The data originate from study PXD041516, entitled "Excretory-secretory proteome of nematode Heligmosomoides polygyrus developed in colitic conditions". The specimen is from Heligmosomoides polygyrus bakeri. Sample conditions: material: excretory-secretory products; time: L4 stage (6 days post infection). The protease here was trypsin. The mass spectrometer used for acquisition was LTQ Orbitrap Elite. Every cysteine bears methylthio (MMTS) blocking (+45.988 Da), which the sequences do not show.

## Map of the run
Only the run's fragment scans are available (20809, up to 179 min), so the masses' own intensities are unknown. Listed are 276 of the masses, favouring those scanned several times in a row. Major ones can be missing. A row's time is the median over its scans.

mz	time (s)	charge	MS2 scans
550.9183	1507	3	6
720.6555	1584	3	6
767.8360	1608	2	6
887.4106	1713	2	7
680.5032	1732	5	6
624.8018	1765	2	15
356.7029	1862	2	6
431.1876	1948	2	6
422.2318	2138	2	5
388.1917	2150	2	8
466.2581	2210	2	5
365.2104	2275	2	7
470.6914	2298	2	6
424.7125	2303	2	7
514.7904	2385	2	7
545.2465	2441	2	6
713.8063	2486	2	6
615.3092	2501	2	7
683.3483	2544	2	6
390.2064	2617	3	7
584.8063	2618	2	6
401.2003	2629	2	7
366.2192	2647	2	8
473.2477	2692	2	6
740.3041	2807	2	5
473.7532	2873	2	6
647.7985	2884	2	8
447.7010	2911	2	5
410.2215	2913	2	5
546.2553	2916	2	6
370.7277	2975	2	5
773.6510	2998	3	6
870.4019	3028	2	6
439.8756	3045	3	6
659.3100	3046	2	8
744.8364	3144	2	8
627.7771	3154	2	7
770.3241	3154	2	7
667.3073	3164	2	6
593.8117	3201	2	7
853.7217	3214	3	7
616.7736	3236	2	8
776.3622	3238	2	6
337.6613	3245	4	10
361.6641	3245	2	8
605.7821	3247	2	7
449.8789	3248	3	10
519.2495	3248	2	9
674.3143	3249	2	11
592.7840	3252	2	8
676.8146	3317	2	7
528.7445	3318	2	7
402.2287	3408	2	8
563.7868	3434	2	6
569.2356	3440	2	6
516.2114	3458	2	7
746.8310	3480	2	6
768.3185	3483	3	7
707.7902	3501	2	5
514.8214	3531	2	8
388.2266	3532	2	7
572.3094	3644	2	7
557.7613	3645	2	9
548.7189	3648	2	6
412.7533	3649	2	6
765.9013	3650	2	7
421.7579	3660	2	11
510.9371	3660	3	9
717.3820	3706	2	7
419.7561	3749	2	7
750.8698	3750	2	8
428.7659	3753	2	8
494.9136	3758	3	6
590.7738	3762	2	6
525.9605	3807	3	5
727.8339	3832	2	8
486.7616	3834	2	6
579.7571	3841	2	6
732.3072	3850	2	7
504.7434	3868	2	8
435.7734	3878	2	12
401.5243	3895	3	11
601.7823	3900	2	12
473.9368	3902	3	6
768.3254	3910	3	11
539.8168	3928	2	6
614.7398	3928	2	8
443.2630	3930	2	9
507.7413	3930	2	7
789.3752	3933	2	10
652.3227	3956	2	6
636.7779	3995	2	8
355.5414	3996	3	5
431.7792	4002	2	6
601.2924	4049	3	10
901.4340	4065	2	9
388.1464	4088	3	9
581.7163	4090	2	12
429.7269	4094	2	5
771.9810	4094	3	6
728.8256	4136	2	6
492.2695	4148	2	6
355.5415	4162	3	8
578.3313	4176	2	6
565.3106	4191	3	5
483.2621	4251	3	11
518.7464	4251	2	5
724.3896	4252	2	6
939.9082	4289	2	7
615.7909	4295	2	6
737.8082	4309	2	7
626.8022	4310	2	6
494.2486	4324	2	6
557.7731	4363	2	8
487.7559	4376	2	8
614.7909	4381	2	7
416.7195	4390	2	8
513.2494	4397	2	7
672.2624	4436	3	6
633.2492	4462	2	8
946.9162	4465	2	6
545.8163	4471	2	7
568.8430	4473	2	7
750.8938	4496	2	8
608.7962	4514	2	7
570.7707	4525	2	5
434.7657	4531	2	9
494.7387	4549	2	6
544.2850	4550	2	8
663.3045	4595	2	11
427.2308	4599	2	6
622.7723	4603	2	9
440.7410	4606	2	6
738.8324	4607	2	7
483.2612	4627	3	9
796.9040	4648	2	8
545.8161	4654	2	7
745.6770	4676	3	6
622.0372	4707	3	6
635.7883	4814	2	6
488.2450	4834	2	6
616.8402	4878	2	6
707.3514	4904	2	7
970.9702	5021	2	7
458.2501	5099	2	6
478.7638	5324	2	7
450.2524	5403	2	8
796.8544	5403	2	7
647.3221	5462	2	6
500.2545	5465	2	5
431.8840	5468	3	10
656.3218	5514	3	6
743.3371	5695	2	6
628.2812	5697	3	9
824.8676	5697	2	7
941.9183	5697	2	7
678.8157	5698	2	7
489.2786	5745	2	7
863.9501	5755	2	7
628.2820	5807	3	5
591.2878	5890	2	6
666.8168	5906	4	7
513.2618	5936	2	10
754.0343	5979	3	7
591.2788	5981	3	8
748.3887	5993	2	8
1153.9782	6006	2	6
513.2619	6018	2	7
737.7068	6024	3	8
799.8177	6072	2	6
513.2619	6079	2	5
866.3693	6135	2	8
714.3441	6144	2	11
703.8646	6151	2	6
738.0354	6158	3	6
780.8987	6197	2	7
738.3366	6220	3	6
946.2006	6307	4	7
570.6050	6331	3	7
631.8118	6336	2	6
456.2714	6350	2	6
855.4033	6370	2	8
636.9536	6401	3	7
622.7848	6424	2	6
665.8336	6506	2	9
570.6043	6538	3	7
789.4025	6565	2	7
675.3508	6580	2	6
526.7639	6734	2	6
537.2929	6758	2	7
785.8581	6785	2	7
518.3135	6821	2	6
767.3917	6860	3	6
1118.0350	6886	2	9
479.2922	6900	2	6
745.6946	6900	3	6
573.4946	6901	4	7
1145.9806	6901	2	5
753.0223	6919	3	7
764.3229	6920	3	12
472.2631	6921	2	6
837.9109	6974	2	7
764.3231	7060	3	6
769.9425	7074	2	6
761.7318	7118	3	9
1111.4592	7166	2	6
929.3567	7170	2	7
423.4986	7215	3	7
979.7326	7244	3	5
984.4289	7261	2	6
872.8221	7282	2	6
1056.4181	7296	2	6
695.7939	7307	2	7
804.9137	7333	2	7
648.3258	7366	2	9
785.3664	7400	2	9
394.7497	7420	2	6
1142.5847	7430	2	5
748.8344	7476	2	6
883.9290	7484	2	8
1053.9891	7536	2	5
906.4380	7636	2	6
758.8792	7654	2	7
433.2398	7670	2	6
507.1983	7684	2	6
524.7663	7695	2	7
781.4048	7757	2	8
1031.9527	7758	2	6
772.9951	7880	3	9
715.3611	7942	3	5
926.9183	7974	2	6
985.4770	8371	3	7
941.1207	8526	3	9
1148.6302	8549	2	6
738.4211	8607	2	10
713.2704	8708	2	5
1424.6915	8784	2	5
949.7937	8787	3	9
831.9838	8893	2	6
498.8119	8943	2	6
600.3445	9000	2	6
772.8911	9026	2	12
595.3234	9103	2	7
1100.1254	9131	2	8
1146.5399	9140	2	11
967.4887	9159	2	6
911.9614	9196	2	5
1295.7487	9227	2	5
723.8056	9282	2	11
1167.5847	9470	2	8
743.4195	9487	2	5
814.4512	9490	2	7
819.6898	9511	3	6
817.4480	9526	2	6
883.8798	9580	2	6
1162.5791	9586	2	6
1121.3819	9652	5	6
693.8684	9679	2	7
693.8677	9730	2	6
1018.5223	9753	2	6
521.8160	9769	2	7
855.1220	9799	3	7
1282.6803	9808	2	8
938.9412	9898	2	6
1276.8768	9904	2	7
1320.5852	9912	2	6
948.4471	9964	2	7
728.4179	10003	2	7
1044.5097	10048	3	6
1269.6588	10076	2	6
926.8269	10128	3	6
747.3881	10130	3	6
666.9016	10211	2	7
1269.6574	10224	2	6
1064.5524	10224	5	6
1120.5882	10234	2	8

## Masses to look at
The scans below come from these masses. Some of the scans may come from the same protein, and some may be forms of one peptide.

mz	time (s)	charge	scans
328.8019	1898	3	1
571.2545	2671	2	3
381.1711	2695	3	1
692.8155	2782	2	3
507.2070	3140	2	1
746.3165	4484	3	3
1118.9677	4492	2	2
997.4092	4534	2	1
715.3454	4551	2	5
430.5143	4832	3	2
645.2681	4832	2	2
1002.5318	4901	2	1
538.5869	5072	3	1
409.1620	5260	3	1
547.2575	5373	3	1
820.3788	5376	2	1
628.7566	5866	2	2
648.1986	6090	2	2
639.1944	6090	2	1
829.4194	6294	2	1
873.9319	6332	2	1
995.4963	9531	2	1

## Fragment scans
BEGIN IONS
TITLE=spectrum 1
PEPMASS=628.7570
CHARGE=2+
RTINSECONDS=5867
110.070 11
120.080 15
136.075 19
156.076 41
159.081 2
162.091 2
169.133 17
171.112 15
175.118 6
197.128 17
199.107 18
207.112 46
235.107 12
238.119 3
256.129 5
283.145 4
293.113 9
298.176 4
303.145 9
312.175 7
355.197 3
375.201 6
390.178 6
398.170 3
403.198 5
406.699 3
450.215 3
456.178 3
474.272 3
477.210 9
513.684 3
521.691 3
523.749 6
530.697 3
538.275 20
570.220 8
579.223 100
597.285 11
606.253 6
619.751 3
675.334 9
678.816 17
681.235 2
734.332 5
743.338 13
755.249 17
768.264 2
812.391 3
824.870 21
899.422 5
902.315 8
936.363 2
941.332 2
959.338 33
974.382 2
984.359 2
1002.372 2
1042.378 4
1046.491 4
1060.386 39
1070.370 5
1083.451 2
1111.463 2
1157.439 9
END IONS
Proposed peptides:
1) VPTGFCESSFH [99%]
From: ShKT domain-containing protein (HPBE_LOCUS25670, A0A183GSK1)
Assignments:
* 110.070 = H immonium
* 120.080 = F immonium
* 156.076 = y1
* 169.133 = a2
* 171.112 = internal PT-CO
* 197.128 = b2
* 199.107 = internal PT
* 207.112 = internal SF-CO
* 235.107 = internal SF
* 238.119 = internal PTG-H2O
* 256.129 = internal PTG
* 298.176 = b3
* 303.145 = y2
* 355.197 = b4
* 390.178 = y3
* 403.198 = internal PTGF
* 477.210 = y4
* 521.691 = y9-H2O^2+
* 530.697 = y9^2+
* 570.220 = y10-H2O^2+
* 579.223 = y10^2+
* 606.253 = y5
* 619.751 = prec-H2O^2+
* 681.235 = internal PTGFCE
* 755.249 = y6
* 902.315 = y7
* 936.363 = b9-H2O
* 941.332 = y8-H2O
* 959.338 = y8
* 1042.378 = y9-H2O
* 1060.386 = y9
* 1157.439 = y10

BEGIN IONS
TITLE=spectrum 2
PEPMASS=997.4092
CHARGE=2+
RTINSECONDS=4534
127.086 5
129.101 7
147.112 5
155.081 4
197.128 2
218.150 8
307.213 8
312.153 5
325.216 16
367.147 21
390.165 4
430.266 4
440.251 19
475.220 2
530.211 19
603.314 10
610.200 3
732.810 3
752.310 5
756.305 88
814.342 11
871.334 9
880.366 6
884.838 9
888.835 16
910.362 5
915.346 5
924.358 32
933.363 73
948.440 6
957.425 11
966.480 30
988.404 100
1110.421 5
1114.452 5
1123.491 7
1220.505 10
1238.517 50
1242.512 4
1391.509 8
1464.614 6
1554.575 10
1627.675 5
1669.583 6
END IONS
Proposed peptides:
1) KPVDYCQDKDPEYCAK [99%]
From: ShKT domain-containing protein (HPBE_LOCUS25670, A0A183GSK1)
Assignments:
* 129.101 = y1-H2O
* 147.112 = y1
* 197.128 = internal PV
* 218.150 = y2
* 307.213 = b3-H2O
* 312.153 = internal PVD
* 367.147 = y3
* 390.165 = internal PEY
* 440.251 = b4
* 475.220 = internal PVDY
* 530.211 = y4
* 603.314 = b5
* 610.200 = internal PEYCA
* 732.810 = b12^2+
* 752.310 = b6
* 756.305 = y6
* 814.342 = b13^2+
* 871.334 = y7
* 880.366 = b7
* 884.838 = y14^2+
* 888.835 = b14^2+
* 915.346 = b15-H2O^2+
* 924.358 = b15^2+
* 933.363 = y15^2+
* 988.404 = prec-H2O^2+
* 1114.452 = y9
* 1123.491 = b9
* 1220.505 = b10-H2O
* 1238.517 = b10
* 1242.512 = y10
* 1391.509 = y11
* 1464.614 = b12
* 1554.575 = y12
* 1627.675 = b13

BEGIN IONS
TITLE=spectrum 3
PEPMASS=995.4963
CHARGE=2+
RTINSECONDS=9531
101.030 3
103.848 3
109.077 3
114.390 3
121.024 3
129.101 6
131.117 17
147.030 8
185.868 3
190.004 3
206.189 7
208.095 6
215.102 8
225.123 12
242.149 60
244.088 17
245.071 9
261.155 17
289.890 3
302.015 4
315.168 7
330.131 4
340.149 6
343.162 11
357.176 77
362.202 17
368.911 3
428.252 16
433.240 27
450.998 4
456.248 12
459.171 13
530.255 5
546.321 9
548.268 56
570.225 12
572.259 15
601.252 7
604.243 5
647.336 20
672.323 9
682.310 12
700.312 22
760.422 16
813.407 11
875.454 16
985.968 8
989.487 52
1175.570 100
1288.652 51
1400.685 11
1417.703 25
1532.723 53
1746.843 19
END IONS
Proposed peptides:
1) LQDVDELWNDLVDATNK isolated at M+2 [90%]
From: Spectrin alpha chain (HPBE_LOCUS10566, A0A183FRS8)
Assignments:
* 129.101 = y1-H2O
* 215.102 = internal DV
* 225.123 = b2-NH3
* 242.149 = b2
* 261.155 = y2
* 330.131 = internal DVD
* 340.149 = b3-NH3
* 343.162 = internal QDV
* 357.176 = b3
* 362.202 = y3
* 428.252 = a4
* 433.240 = y4
* 456.248 = b4
* 459.171 = internal DVDE
* 530.255 = y5-H2O
* 548.268 = y5
* 647.336 = y6
* 672.323 = a6
* 682.310 = b6-H2O
* 700.312 = b6
* 760.422 = y7
* 813.407 = b7
* 875.454 = y8
* 985.968 = prec-NH3^2+
* 989.487 = y9
* 1175.570 = y10
* 1288.652 = y11
* 1400.685 = y12-NH3
* 1417.703 = y12
* 1532.723 = y13
* 1746.843 = y15

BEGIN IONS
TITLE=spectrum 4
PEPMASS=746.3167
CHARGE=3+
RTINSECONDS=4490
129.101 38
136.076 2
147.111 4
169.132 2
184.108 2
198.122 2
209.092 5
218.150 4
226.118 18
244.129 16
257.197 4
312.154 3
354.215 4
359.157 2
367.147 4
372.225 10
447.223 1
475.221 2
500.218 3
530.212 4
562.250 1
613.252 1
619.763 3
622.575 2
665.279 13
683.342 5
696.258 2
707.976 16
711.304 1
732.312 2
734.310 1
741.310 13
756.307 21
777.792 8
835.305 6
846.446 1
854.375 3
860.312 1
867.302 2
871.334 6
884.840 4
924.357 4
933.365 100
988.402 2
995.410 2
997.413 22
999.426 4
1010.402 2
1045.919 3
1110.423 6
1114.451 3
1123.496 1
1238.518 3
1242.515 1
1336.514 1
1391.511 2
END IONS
Against scan 2, this peptide measures about 243.12 Da heavier. Shared peaks include that scan's y4, y6, y7, y9, y10, y11, y14^2+ and y15^2+. Moved by the same mass, divided by the ion's charge: scan 2's b7 to 1123.496 (b9 here), b12^2+ to 854.375 (b14^2+ here), b14^2+ to 1010.402 (b16^2+ here), b15^2+ to 1045.919 (b17^2+ here).
Proposed peptides:
1) DKKPVDYCQDKDPEYCAK [99%]
From: ShKT domain-containing protein (HPBE_LOCUS25670, A0A183GSK1)
Assignments:
* 129.101 = y1-H2O
* 136.076 = Y immonium
* 147.111 = y1
* 218.150 = y2
* 226.118 = b2-H2O
* 244.129 = b2
* 257.197 = internal KK
* 312.154 = internal PVD
* 354.215 = b3-H2O
* 359.157 = internal DKD
* 367.147 = y3
* 372.225 = b3
* 475.221 = internal PVDY
* 500.218 = y8^2+
* 530.212 = y4
* 562.250 = b9^2+
* 613.252 = y10-NH3^2+
* 619.763 = b10^2+
* 622.575 = y15^3+
* 665.279 = y16^3+
* 696.258 = y11^2+
* 707.976 = y17^3+
* 732.312 = b12-H2O^2+
* 756.307 = y6
* 777.792 = y12^2+
* 835.305 = y13^2+
* 854.375 = b14^2+
* 871.334 = y7
* 884.840 = y14^2+
* 924.357 = y15-H2O^2+
* 933.365 = y15^2+
* 988.402 = y16-H2O^2+
* 997.413 = y16^2+
* 999.426 = y8
* 1010.402 = b16^2+
* 1045.919 = b17^2+
* 1114.451 = y9
* 1123.496 = b9
* 1238.518 = b10
* 1242.515 = y10
* 1391.511 = y11

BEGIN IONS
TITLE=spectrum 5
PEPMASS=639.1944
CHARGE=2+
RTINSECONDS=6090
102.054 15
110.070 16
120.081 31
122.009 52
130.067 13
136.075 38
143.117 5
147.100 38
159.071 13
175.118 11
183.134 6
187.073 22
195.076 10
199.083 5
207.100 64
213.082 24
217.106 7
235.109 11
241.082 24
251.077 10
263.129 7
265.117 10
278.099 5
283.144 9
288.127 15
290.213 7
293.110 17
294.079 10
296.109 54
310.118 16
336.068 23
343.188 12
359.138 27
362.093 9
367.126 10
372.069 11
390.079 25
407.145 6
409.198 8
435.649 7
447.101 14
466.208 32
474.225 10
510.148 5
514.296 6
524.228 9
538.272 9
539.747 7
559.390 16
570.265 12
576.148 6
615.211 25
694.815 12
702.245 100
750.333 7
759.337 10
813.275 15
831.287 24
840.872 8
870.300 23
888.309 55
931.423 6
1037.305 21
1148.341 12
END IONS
Proposed peptides:
1) EE[Dehydrated]CGESCGLCK [45%]
2) E[Dehydrated]ECGESCGLCK [45%]
From: ShKT domain-containing protein (HPBE_LOCUS25670, A0A183GSK1)
Assignments, assuming the first:
* 102.054 = a1
* 187.073 = internal GE
* 241.082 = b2
* 278.099 = y2-H2O
* 296.109 = y2
* 336.068 = internal CGE
* 372.069 = b3-H2O
* 390.079 = b3
* 407.145 = y7-H2O^2+
* 409.198 = y3
* 435.649 = y8-H2O^2+
* 447.101 = b4
* 510.148 = y9-H2O^2+
* 576.148 = b5
* 615.211 = y5
* 702.245 = y6
* 813.275 = y7-H2O
* 831.287 = y7
* 870.300 = y8-H2O
* 888.309 = y8
* 1037.305 = y9
* 1148.341 = y10

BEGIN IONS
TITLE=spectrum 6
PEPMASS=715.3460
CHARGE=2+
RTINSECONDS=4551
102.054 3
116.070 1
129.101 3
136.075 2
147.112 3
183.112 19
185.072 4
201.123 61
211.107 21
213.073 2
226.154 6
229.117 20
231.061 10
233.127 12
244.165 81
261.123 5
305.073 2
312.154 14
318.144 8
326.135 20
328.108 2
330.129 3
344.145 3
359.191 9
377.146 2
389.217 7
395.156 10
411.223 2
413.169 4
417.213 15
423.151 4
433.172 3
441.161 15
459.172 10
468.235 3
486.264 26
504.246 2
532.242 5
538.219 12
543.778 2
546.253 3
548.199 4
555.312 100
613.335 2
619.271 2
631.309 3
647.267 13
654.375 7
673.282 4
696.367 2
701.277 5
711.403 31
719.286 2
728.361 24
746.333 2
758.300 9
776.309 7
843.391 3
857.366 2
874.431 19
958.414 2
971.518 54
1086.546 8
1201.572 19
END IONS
Proposed peptides:
1) EVDDPYGVPVDPK [99%]
From: ShKT domain-containing protein (HPBE_LOCUS25670, A0A183GSK1)
Assignments:
* 102.054 = a1
* 129.101 = y1-H2O
* 136.075 = Y immonium
* 147.112 = y1
* 201.123 = a2
* 211.107 = b2-H2O
* 226.154 = y2-H2O
* 229.117 = b2
* 231.061 = internal DD
* 233.127 = internal PY-CO
* 244.165 = y2
* 261.123 = internal PY
* 312.154 = internal PVD
* 318.144 = internal PYG
* 326.135 = b3-H2O
* 330.129 = internal VDD
* 344.145 = b3
* 359.191 = y3
* 411.223 = internal VPVD
* 417.213 = internal PYGV
* 433.172 = internal DPYG
* 441.161 = b4-H2O
* 459.172 = b4
* 486.264 = y9^2+
* 538.219 = b5-H2O
* 543.778 = y10^2+
* 555.312 = y5
* 613.335 = internal PYGVPV
* 654.375 = y6
* 701.277 = b6-H2O
* 711.403 = y7
* 719.286 = b6
* 758.300 = b7-H2O
* 776.309 = b7
* 857.366 = b8-H2O
* 971.518 = y9
* 1086.546 = y10
* 1201.572 = y11

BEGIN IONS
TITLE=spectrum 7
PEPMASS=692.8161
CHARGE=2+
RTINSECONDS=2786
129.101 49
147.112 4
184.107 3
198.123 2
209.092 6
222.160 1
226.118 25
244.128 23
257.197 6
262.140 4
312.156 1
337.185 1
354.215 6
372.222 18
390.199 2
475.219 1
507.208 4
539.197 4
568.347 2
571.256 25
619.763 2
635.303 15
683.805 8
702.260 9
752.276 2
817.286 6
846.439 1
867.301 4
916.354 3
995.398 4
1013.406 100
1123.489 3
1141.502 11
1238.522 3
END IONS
Compared with scan 4, the neutral mass is about 852.31 Da lighter. The peaks in common include that scan's b2, b3, b9, b10, b10^2+ and y1. Moved by the same mass, divided by the ion's charge: that scan's y9 to 262.140 (y2 here), y10 to 390.199 (y3 here), y11 to 539.197 (y4 here), y15^2+ to 507.208 (y8^2+ here), y16^2+ to 571.256 (y9^2+ here).
Proposed peptides:
1) DKKPVDYCQDK [99%]
From: ShKT domain-containing protein (HPBE_LOCUS25670, A0A183GSK1)
Assignments:
* 129.101 = y1-H2O
* 147.112 = y1
* 226.118 = b2-H2O
* 244.128 = b2
* 257.197 = internal KK
* 262.140 = y2
* 312.156 = internal PVD
* 354.215 = b3-H2O
* 372.222 = b3
* 390.199 = y3
* 475.219 = internal PVDY
* 507.208 = y8^2+
* 539.197 = y4
* 568.347 = b5
* 571.256 = y9^2+
* 619.763 = b10^2+
* 635.303 = y10^2+
* 683.805 = prec-H2O^2+
* 702.260 = y5
* 752.276 = internal PVDYCQ
* 817.286 = y6
* 846.439 = b7
* 916.354 = y7
* 995.398 = y8-H2O
* 1013.406 = y8
* 1123.489 = b9
* 1141.502 = y9
* 1238.522 = b10

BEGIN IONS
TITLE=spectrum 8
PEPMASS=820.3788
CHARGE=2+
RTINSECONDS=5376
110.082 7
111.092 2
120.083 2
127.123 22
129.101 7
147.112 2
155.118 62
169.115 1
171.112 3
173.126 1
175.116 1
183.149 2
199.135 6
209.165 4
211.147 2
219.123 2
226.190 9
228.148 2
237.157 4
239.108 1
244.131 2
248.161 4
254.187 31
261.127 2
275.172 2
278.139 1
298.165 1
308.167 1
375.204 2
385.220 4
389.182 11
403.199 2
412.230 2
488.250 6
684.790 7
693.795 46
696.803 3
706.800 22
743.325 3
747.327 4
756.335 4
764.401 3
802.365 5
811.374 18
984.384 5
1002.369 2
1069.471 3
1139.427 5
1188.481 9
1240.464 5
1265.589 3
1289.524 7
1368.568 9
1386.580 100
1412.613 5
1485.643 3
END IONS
Proposed peptides:
1) [Delta:H(2)C(2)]-KVPTGFCESSFHTK [85%]
From: ShKT domain-containing protein (HPBE_LOCUS25670, A0A183GSK1)
Assignments:
* 120.083 = F immonium
* 127.123 = a1
* 129.101 = y1-H2O
* 147.112 = y1
* 155.118 = b1
* 226.190 = a2
* 237.157 = b2-NH3
* 248.161 = y2
* 254.187 = b2
* 385.220 = y3
* 403.199 = internal PTGF
* 684.790 = y12-H2O^2+
* 693.795 = y12^2+
* 696.803 = b12^2+
* 743.325 = y13^2+
* 747.327 = b13^2+
* 811.374 = prec-H2O^2+
* 984.384 = y8
* 1188.481 = y10
* 1289.524 = y11
* 1368.568 = y12-H2O
* 1386.580 = y12
* 1485.643 = y13

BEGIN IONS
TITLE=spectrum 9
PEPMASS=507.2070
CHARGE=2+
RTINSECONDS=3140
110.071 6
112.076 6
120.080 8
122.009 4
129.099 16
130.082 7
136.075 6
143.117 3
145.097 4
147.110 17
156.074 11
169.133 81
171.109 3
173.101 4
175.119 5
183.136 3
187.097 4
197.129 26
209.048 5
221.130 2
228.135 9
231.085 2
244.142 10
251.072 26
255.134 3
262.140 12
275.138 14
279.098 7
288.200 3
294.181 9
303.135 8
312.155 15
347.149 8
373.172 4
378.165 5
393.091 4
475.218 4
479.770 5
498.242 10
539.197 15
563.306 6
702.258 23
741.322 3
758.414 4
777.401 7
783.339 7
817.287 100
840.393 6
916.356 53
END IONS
Against scan 7, this peptide measures about 371.22 Da lighter. The peaks in common include that scan's y1, y2, y4, y5, y6 and y7. Shifted by that mass: that scan's b5 to 197.129 (b2 here), b7 to 475.218 (b4 here).
Proposed peptides:
1) PVDYCQDK [99%]
From: ShKT domain-containing protein (HPBE_LOCUS25670, A0A183GSK1)
Assignments:
* 136.075 = Y immonium
* 147.110 = y1
* 169.133 = a2
* 197.129 = b2
* 262.140 = y2
* 279.098 = internal DY
* 312.155 = b3
* 373.172 = y3-NH3
* 378.165 = internal VDY
* 393.091 = internal CQD
* 475.218 = b4
* 539.197 = y4
* 702.258 = y5
* 817.287 = y6
* 916.356 = y7

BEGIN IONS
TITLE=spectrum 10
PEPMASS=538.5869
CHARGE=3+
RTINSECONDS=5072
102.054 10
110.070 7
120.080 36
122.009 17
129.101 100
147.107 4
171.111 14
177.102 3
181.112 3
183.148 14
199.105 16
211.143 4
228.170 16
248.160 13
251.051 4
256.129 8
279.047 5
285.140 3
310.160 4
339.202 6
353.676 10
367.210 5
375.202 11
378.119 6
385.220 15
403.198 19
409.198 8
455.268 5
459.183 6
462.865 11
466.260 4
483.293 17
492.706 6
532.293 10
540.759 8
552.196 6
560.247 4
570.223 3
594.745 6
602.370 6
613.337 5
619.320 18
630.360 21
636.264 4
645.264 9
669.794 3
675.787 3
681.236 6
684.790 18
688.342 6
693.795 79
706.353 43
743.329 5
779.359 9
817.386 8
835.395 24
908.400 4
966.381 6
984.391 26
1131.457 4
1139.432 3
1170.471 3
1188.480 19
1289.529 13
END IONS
Relative to scan 8, this peptide measures about 26.00 Da lighter. Shared peaks include scan 8's y2, y3, y8, y10, y11, y12^2+ and y13^2+.
Proposed peptides:
1) KVPTGFCESSFHTK [99%]
From: ShKT domain-containing protein (HPBE_LOCUS25670, A0A183GSK1)
Assignments:
* 102.054 = E immonium
* 110.070 = H immonium
* 120.080 = F immonium
* 129.101 = y1-H2O
* 211.143 = b2-NH3
* 228.170 = b2
* 248.160 = y2
* 251.051 = internal CE-CO
* 256.129 = internal PTG
* 279.047 = internal CE
* 310.160 = y5^2+
* 353.676 = y6^2+
* 367.210 = y3-H2O
* 385.220 = y3
* 403.198 = internal PTGF
* 409.198 = y7-H2O^2+
* 462.865 = y12^3+
* 483.293 = b5
* 532.293 = y4
* 552.196 = internal PTGFC
* 594.745 = y10^2+
* 602.370 = a6
* 613.337 = b6-NH3
* 619.320 = y5
* 630.360 = b6
* 636.264 = y11-H2O^2+
* 645.264 = y11^2+
* 681.236 = internal PTGFCE
* 684.790 = y12-H2O^2+
* 688.342 = y6-H2O
* 693.795 = y12^2+
* 706.353 = y6
* 743.329 = y13^2+
* 779.359 = b7
* 817.386 = y7-H2O
* 835.395 = y7
* 908.400 = b8
* 966.381 = y8-H2O
* 984.391 = y8
* 1131.457 = y9
* 1170.471 = y10-H2O
* 1188.480 = y10
* 1289.529 = y11

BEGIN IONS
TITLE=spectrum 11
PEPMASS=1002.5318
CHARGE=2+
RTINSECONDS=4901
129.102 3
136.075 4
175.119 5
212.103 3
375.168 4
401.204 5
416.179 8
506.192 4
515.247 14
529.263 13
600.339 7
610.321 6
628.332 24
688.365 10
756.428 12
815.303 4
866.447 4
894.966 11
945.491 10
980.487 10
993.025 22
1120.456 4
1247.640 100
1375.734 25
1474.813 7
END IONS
Proposed peptides:
1) ITGEQVKPAVNAALESGYR isolated at M+1 [99%]
From: Aldo_ket_red domain-containing protein (HPBE_LOCUS17382, A0A183G6P2)
Assignments:
* 136.075 = Y immonium
* 175.119 = y1
* 401.204 = b4
* 416.179 = internal TGEQ
* 529.263 = b5
* 600.339 = a6
* 610.321 = b6-H2O
* 628.332 = b6
* 688.365 = y13^2+
* 756.428 = b7
* 866.447 = y8
* 894.966 = y17^2+
* 945.491 = y18^2+
* 980.487 = y9
* 993.025 = prec-H2O^2+
* 1247.640 = y12
* 1375.734 = y13
* 1474.813 = y14

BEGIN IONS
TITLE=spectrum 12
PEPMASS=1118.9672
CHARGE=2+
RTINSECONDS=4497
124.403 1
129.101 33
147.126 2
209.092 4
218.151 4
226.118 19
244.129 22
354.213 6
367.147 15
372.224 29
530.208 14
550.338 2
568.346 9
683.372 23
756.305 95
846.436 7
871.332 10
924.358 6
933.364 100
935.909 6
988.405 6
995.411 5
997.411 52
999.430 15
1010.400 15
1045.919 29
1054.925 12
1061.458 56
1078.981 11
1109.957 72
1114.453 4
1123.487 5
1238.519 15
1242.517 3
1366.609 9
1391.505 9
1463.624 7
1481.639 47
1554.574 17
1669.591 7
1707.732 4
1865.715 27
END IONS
Same neutral mass as scan 4, in a different charge state and at about the same time. The peaks in common include that scan's y6, y7, y8, y9, y10, y11, y15^2+ and y16^2+.
Proposed peptides:
1) DKKPVDYCQDKDPEYCAK [99%]
From: ShKT domain-containing protein (HPBE_LOCUS25670, A0A183GSK1)
Assignments:
* 129.101 = y1-H2O
* 218.151 = y2
* 226.118 = b2-H2O
* 244.129 = b2
* 354.213 = b3-H2O
* 367.147 = y3
* 372.224 = b3
* 530.208 = y4
* 550.338 = b5-H2O
* 568.346 = b5
* 683.372 = b6
* 756.305 = y6
* 846.436 = b7
* 871.332 = y7
* 924.358 = y15-H2O^2+
* 933.364 = y15^2+
* 935.909 = b15^2+
* 988.405 = y16-H2O^2+
* 997.411 = y16^2+
* 999.430 = y8
* 1010.400 = b16^2+
* 1045.919 = b17^2+
* 1061.458 = y17^2+
* 1109.957 = prec-H2O^2+
* 1114.453 = y9
* 1123.487 = b9
* 1238.519 = b10
* 1242.517 = y10
* 1366.609 = b11
* 1391.505 = y11
* 1463.624 = b12-H2O
* 1481.639 = b12
* 1554.574 = y12
* 1669.591 = y13
* 1707.732 = b14
* 1865.715 = y15

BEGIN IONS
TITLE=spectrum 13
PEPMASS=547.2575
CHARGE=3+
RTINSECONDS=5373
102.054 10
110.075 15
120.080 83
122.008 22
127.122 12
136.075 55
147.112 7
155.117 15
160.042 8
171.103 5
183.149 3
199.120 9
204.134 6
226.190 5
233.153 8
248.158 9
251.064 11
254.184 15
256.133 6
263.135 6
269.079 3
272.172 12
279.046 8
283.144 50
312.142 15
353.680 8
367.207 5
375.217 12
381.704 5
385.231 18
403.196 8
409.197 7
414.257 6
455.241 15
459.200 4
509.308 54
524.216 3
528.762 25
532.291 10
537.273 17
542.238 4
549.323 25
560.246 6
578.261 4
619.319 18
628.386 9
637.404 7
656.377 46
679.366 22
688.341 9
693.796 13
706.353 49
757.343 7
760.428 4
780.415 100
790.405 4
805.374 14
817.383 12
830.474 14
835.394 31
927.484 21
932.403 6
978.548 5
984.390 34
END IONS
The same neutral mass as scan 8, in a different charge state and at about the same time. Recurring here: that scan's b1, b2, y1, y2, y8 and y12^2+.
Proposed peptides:
1) [Delta:H(2)C(2)]-KVPTGFCESSFHTK [90%]
From: ShKT domain-containing protein (HPBE_LOCUS25670, A0A183GSK1)
Assignments:
* 102.054 = E immonium
* 120.080 = F immonium
* 127.122 = a1
* 147.112 = y1
* 155.117 = b1
* 226.190 = a2
* 248.158 = y2
* 254.184 = b2
* 279.046 = internal CE
* 353.680 = y6^2+
* 367.207 = y3-H2O
* 403.196 = b7^2+
* 409.197 = y7-H2O^2+
* 459.200 = b8-NH3^2+
* 509.308 = b5
* 532.291 = y4
* 619.319 = y5
* 628.386 = a6
* 656.377 = b6
* 688.341 = y6-H2O
* 693.796 = y12^2+
* 706.353 = y6
* 805.374 = b7
* 817.383 = y7-H2O
* 835.394 = y7
* 984.390 = y8

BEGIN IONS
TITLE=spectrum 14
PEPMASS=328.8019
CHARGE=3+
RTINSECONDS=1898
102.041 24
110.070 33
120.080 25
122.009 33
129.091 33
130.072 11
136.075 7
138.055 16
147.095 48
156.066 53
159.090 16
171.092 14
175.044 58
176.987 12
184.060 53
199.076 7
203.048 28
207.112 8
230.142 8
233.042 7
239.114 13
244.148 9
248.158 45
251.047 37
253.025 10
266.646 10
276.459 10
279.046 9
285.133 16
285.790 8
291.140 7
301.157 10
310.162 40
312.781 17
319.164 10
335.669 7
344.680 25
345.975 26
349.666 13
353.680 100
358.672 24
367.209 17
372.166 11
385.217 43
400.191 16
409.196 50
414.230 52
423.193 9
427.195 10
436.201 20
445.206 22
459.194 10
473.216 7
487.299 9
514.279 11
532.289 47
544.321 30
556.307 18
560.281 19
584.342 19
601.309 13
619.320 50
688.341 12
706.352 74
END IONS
Against scan 10, this peptide measures about 629.36 Da lighter. The peaks in common include scan 10's y2, y3, y4, y5, y5^2+, y6 and y6^2+. Moved by the same mass: scan 10's b8 to 279.046 (b2 here).
Proposed peptides:
1) CESSFHTK [99%]
From: ShKT domain-containing protein (HPBE_LOCUS25670, A0A183GSK1)
Assignments:
* 110.070 = H immonium
* 120.080 = F immonium
* 122.009 = a1
* 207.112 = y5^3+
* 239.114 = internal HT
* 248.158 = y2
* 266.646 = y4^2+
* 279.046 = b2
* 285.133 = internal FH
* 301.157 = y5-H2O^2+
* 310.162 = y5^2+
* 344.680 = y6-H2O^2+
* 353.680 = y6^2+
* 367.209 = y3-H2O
* 372.166 = internal SFH
* 385.217 = y3
* 409.196 = y7-H2O^2+
* 459.194 = internal SSFH
* 514.279 = y4-H2O
* 532.289 = y4
* 601.309 = y5-H2O
* 619.320 = y5
* 688.341 = y6-H2O
* 706.352 = y6

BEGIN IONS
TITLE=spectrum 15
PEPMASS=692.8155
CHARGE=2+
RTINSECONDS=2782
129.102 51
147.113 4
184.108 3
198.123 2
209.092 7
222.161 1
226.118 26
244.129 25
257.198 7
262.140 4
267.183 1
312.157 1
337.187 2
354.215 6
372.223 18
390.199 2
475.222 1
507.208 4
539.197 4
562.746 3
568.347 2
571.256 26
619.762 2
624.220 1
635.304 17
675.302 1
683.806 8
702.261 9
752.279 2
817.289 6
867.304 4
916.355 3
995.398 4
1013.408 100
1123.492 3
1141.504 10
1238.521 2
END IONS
Same precursor as scan 7 and at about the same time. The peaks in common include scan 7's y5, y6, y7, y8, y8^2+, y9, y9^2+ and y10^2+.
Proposed peptides:
1) DKKPVDYCQDK [99%]
From: ShKT domain-containing protein (HPBE_LOCUS25670, A0A183GSK1)
Assignments:
* 129.102 = y1-H2O
* 147.113 = y1
* 226.118 = b2-H2O
* 244.129 = b2
* 257.198 = internal KK
* 262.140 = y2
* 312.157 = internal PVD
* 354.215 = b3-H2O
* 372.223 = b3
* 390.199 = y3
* 475.222 = internal PVDY
* 507.208 = y8^2+
* 539.197 = y4
* 562.746 = y9-NH3^2+
* 568.347 = b5
* 571.256 = y9^2+
* 619.762 = b10^2+
* 624.220 = internal PVDYC
* 635.304 = y10^2+
* 683.806 = prec-H2O^2+
* 702.261 = y5
* 752.279 = internal PVDYCQ
* 817.289 = y6
* 916.355 = y7
* 995.398 = y8-H2O
* 1013.408 = y8
* 1123.492 = b9
* 1141.504 = y9
* 1238.521 = b10

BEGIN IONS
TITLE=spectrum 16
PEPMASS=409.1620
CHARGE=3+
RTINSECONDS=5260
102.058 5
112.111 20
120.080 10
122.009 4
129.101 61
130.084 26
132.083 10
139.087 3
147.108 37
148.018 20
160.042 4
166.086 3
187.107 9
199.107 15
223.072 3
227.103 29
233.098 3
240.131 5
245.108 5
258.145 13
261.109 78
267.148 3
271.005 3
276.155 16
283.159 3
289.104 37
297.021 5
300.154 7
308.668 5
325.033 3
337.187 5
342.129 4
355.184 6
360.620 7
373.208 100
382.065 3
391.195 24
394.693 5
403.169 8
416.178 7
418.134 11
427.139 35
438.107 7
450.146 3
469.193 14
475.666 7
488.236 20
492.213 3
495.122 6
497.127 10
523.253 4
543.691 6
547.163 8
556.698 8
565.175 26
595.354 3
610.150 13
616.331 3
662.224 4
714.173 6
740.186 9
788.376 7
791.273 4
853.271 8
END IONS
Proposed peptides:
1) [Delta:H(2)C(2)]-LCCGDKDPEK [90%]
From: ShKT domain-containing protein (HPBE_LOCUS25670, A0A183GSK1)
Assignments:
* 112.111 = a1
* 129.101 = y1-H2O
* 130.084 = y1-NH3
* 187.107 = y3^2+
* 199.107 = internal PE-CO
* 227.103 = internal PE
* 258.145 = y2-H2O
* 261.109 = a2
* 276.155 = y2
* 289.104 = b2
* 300.154 = y5-NH3^2+
* 308.668 = y5^2+
* 342.129 = internal DPE
* 360.620 = b6-H2O^2+
* 373.208 = y3
* 394.693 = y7^2+
* 416.178 = internal GDKD
* 418.134 = b7-H2O^2+
* 427.139 = b7^2+
* 450.146 = internal CGDK
* 469.193 = y8^2+
* 475.666 = b8^2+
* 488.236 = y4
* 495.122 = b4
* 543.691 = y9^2+
* 610.150 = b5
* 616.331 = y5
* 788.376 = y7
* 853.271 = b7

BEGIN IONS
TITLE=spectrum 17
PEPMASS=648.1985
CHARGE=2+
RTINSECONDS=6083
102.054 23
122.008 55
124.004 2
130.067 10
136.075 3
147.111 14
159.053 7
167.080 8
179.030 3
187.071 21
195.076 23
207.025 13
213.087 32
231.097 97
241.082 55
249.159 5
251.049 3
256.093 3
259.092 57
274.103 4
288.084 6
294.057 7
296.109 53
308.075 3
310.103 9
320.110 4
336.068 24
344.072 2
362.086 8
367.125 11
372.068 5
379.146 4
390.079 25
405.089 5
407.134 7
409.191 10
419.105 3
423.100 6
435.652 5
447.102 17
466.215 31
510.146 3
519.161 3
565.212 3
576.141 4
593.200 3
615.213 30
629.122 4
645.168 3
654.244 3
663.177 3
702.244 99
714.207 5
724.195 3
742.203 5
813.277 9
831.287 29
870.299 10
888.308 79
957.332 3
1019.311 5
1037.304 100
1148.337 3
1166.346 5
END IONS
Proposed peptides:
1) EECGESCGLCK [99%]
From: ShKT domain-containing protein (HPBE_LOCUS25670, A0A183GSK1)
Assignments:
* 102.054 = a1
* 147.111 = y1
* 179.030 = internal CG-CO
* 187.071 = internal GE
* 207.025 = internal CG
* 231.097 = a2
* 241.082 = b2-H2O
* 256.093 = internal GES-H2O
* 259.092 = b2
* 274.103 = internal GES
* 294.057 = internal SCG
* 296.109 = y2
* 320.110 = internal CGL
* 336.068 = internal ECG
* 390.079 = b3-H2O
* 409.191 = y3
* 423.100 = internal CGES
* 435.652 = y8-H2O^2+
* 447.102 = b4-H2O
* 466.215 = y4
* 510.146 = y9-H2O^2+
* 519.161 = y9^2+
* 576.141 = b5-H2O
* 615.213 = y5
* 663.177 = b6-H2O
* 702.244 = y6
* 813.277 = y7-H2O
* 831.287 = y7
* 870.299 = y8-H2O
* 888.308 = y8
* 1037.304 = y9
* 1148.337 = y10-H2O
* 1166.346 = y10

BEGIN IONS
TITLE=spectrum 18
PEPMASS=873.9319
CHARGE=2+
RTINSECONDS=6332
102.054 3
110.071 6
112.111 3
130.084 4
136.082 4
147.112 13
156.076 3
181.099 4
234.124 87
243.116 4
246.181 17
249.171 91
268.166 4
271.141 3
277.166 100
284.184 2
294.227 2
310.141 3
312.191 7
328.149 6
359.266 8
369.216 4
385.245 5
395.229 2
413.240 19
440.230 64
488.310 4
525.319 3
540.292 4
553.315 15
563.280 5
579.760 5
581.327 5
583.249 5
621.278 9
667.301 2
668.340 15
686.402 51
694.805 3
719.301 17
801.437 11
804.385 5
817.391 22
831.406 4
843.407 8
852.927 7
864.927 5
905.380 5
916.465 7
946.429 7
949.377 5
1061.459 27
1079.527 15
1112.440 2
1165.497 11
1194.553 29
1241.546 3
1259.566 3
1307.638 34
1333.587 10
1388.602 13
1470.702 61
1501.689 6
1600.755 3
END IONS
Proposed peptides: not identified

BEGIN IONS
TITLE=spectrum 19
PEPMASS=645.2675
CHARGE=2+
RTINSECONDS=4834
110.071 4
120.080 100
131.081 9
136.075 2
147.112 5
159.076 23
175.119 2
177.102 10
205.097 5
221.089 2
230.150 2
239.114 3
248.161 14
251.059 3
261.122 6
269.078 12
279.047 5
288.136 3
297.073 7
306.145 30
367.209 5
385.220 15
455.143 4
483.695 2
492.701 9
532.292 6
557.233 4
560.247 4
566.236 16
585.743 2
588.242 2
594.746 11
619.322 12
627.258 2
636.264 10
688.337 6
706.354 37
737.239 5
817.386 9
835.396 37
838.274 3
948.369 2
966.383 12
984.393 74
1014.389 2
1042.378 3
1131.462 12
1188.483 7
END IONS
Relative to scan 14, the neutral mass is about 305.14 Da heavier. The peaks in common include that scan's y2, y3, y4, y5 and y6.
Proposed peptides:
1) TGFCESSFHTK [99%]
From: ShKT domain-containing protein (HPBE_LOCUS25670, A0A183GSK1)
Assignments:
* 110.071 = H immonium
* 120.080 = F immonium
* 131.081 = a2
* 147.112 = y1
* 159.076 = b2
* 177.102 = internal GF-CO
* 205.097 = internal GF
* 230.150 = y2-H2O
* 239.114 = internal HT
* 248.161 = y2
* 269.078 = internal FC-CO
* 279.047 = internal CE
* 288.136 = b3-H2O
* 297.073 = internal FC
* 306.145 = b3
* 367.209 = y3-H2O
* 385.220 = y3
* 455.143 = b4
* 483.695 = y8-H2O^2+
* 492.701 = y8^2+
* 532.292 = y4
* 557.233 = y9-H2O^2+
* 566.236 = y9^2+
* 585.743 = y10-H2O^2+
* 594.746 = y10^2+
* 619.322 = y5
* 636.264 = prec-H2O^2+
* 688.337 = y6-H2O
* 706.354 = y6
* 817.386 = y7-H2O
* 835.396 = y7
* 966.383 = y8-H2O
* 984.393 = y8
* 1014.389 = a9
* 1042.378 = b9
* 1131.462 = y9
* 1188.483 = y10

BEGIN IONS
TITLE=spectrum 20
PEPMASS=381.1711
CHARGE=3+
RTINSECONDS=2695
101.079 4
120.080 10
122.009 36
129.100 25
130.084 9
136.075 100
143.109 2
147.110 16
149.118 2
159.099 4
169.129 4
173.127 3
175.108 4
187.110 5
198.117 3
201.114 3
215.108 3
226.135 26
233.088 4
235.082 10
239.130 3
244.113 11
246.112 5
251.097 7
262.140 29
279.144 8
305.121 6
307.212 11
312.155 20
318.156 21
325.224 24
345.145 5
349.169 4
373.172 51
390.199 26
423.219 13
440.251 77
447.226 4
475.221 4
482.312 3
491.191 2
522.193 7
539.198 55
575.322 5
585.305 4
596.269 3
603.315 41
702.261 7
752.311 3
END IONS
Against scan 9, this peptide measures about 128.09 Da heavier. Shared peaks include that scan's y2, y4 and y5. Shifted by that mass: that scan's b2 to 325.224 (b3 here), b3 to 440.251 (b4 here), b4 to 603.315 (b5 here).
Proposed peptides:
1) KPVDYCQDK [99%]
From: ShKT domain-containing protein (HPBE_LOCUS25670, A0A183GSK1)
Assignments:
* 130.084 = y1-NH3
* 136.075 = Y immonium
* 262.140 = y2
* 307.212 = b3-H2O
* 312.155 = internal PVD
* 325.224 = b3
* 373.172 = y3-NH3
* 390.199 = y3
* 440.251 = b4
* 475.221 = internal PVDY
* 539.198 = y4
* 575.322 = a5
* 585.305 = b5-H2O
* 603.315 = b5
* 702.261 = y5
* 752.311 = b6

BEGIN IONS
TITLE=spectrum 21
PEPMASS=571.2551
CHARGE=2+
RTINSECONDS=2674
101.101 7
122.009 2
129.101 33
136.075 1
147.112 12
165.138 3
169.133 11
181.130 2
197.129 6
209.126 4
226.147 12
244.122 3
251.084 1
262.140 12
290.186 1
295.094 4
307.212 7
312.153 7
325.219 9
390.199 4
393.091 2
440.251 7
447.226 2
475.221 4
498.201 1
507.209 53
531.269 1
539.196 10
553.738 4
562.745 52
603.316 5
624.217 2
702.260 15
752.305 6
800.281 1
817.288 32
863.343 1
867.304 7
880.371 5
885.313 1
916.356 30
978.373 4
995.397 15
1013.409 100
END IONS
The same neutral mass as scan 20, in a different charge state and at about the same time. The peaks in common include that scan's b4, b5, b6, y2, y3, y4 and y5.
Proposed peptides:
1) KPVDYCQDK [99%]
From: ShKT domain-containing protein (HPBE_LOCUS25670, A0A183GSK1)
Assignments:
* 129.101 = y1-H2O
* 136.075 = Y immonium
* 147.112 = y1
* 169.133 = internal PV-CO
* 197.129 = internal PV
* 209.126 = b2-NH3
* 262.140 = y2
* 307.212 = b3-H2O
* 390.199 = y3
* 393.091 = internal CQD
* 440.251 = b4
* 475.221 = internal PVDY
* 498.201 = b8^2+
* 507.209 = y8^2+
* 539.196 = y4
* 562.745 = prec-NH3^2+
* 603.316 = b5
* 624.217 = internal PVDYC
* 702.260 = y5
* 752.305 = b6
* 817.288 = y6
* 863.343 = b7-NH3
* 880.371 = b7
* 916.356 = y7
* 978.373 = b8-NH3
* 995.397 = b8
* 1013.409 = y8

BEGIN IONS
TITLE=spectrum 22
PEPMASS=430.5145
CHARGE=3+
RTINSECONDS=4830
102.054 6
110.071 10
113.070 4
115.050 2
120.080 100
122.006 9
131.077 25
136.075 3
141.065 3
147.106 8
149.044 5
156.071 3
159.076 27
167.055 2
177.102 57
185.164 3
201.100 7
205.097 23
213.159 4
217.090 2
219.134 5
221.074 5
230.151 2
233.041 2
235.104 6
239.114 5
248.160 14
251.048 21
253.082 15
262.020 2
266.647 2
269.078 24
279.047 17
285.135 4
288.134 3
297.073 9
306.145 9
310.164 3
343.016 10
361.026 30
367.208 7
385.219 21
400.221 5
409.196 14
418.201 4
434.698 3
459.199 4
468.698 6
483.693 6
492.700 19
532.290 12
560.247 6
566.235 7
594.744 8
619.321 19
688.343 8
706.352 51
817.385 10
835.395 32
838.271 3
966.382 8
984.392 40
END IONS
The same neutral mass as scan 19, in a different charge state and at about the same time. Recurring here: scan 19's y4, y5, y6, y7, y8, y8^2+, y9^2+ and y10^2+.
Proposed peptides:
1) TGFCESSFHTK [99%]
From: ShKT domain-containing protein (HPBE_LOCUS25670, A0A183GSK1)
Assignments:
* 102.054 = E immonium
* 110.071 = H immonium
* 120.080 = F immonium
* 141.065 = b2-H2O
* 159.076 = b2
* 177.102 = internal GF-CO
* 205.097 = internal GF
* 230.151 = y2-H2O
* 239.114 = internal HT
* 248.160 = y2
* 266.647 = y4^2+
* 269.078 = internal FC-CO
* 279.047 = internal CE
* 285.135 = internal FH
* 288.134 = b3-H2O
* 297.073 = internal FC
* 306.145 = b3
* 310.164 = y5^2+
* 367.208 = y3-H2O
* 385.219 = y3
* 409.196 = y7-H2O^2+
* 418.201 = y7^2+
* 459.199 = internal SSFH
* 483.693 = y8-H2O^2+
* 492.700 = y8^2+
* 532.290 = y4
* 566.235 = y9^2+
* 594.744 = y10^2+
* 619.321 = y5
* 688.343 = y6-H2O
* 706.352 = y6
* 817.385 = y7-H2O
* 835.395 = y7
* 966.382 = y8-H2O
* 984.392 = y8

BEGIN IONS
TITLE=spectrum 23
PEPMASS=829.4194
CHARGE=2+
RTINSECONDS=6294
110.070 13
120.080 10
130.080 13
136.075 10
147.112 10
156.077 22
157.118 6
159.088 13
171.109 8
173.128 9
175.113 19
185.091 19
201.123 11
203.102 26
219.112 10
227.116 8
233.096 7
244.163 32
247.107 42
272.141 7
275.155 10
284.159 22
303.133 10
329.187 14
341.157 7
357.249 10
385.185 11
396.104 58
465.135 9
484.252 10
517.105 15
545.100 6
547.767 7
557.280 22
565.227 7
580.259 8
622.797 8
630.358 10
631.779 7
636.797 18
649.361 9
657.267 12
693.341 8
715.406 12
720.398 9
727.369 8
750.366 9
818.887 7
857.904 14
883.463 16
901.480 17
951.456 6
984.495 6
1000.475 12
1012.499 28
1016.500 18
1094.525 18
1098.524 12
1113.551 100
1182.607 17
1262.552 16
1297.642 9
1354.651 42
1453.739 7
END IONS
Proposed peptides:
1) TTVGDGLEYAYELPK isolated at M+2 [90%]
From: Ubiquitin-like modifier-activating enzyme 5 (HPBE_LOCUS22211, A0A3P8DB52)
Assignments:
* 136.075 = Y immonium
* 147.112 = y1
* 185.091 = b2-H2O
* 203.102 = b2
* 244.163 = y2
* 284.159 = b3-H2O
* 357.249 = y3
* 649.361 = y5
* 720.398 = y6
* 727.369 = y13^2+
* 883.463 = y7
* 1012.499 = y8
* 1182.607 = y10
* 1297.642 = y11
* 1354.651 = y12
* 1453.739 = y13

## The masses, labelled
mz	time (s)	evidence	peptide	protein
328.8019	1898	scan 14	CESSFHTK	ShKT domain-containing protein (A0A183GSK1)
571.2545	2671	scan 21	KPVDYCQDK	ShKT domain-containing protein (A0A183GSK1)
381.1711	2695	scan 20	KPVDYCQDK	ShKT domain-containing protein (A0A183GSK1)
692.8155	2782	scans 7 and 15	DKKPVDYCQDK	ShKT domain-containing protein (A0A183GSK1)
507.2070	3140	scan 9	PVDYCQDK	ShKT domain-containing protein (A0A183GSK1)
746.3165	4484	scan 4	DKKPVDYCQDKDPEYCAK	ShKT domain-containing protein (A0A183GSK1)
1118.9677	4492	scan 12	DKKPVDYCQDKDPEYCAK	ShKT domain-containing protein (A0A183GSK1)
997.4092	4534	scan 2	KPVDYCQDKDPEYCAK	ShKT domain-containing protein (A0A183GSK1)
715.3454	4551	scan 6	EVDDPYGVPVDPK	ShKT domain-containing protein (A0A183GSK1)
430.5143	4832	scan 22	TGFCESSFHTK	ShKT domain-containing protein (A0A183GSK1)
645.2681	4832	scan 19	TGFCESSFHTK	ShKT domain-containing protein (A0A183GSK1)
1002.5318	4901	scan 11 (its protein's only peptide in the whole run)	ITGEQVKPAVNAALESGYR isolated at M+1	Aldo_ket_red domain-containing protein (A0A183G6P2) (rests on one peptide)
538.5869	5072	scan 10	KVPTGFCESSFHTK	ShKT domain-containing protein (A0A183GSK1)
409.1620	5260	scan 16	[Delta:H(2)C(2)]-LCCGDKDPEK	ShKT domain-containing protein (A0A183GSK1)
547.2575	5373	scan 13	[Delta:H(2)C(2)]-KVPTGFCESSFHTK	ShKT domain-containing protein (A0A183GSK1)
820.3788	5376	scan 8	[Delta:H(2)C(2)]-KVPTGFCESSFHTK	ShKT domain-containing protein (A0A183GSK1)
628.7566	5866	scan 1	VPTGFCESSFH	ShKT domain-containing protein (A0A183GSK1)
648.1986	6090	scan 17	EECGESCGLCK	ShKT domain-containing protein (A0A183GSK1)
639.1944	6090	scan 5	EE[Dehydrated]CGESCGLCK (site uncertain)	ShKT domain-containing protein (A0A183GSK1)
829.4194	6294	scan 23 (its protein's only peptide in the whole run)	TTVGDGLEYAYELPK isolated at M+2	Ubiquitin-like modifier-activating enzyme 5 (A0A3P8DB52) (rests on one peptide)
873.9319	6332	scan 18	unknown	-
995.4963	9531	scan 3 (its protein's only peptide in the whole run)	LQDVDELWNDLVDATNK isolated at M+2	Spectrin alpha chain (A0A183FRS8) (rests on one peptide)

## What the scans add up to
- Scans 1, 2, 4, 5, 6, 7, 8, 9, 10, 12, 13, 14, 15, 16, 17, 19, 20, 21 and 22: 12 peptides of ShKT domain-containing protein (HPBE_LOCUS25670, A0A183GSK1). These scans cover residues 23-54, 67-76 and 99-122 of its 131 residues.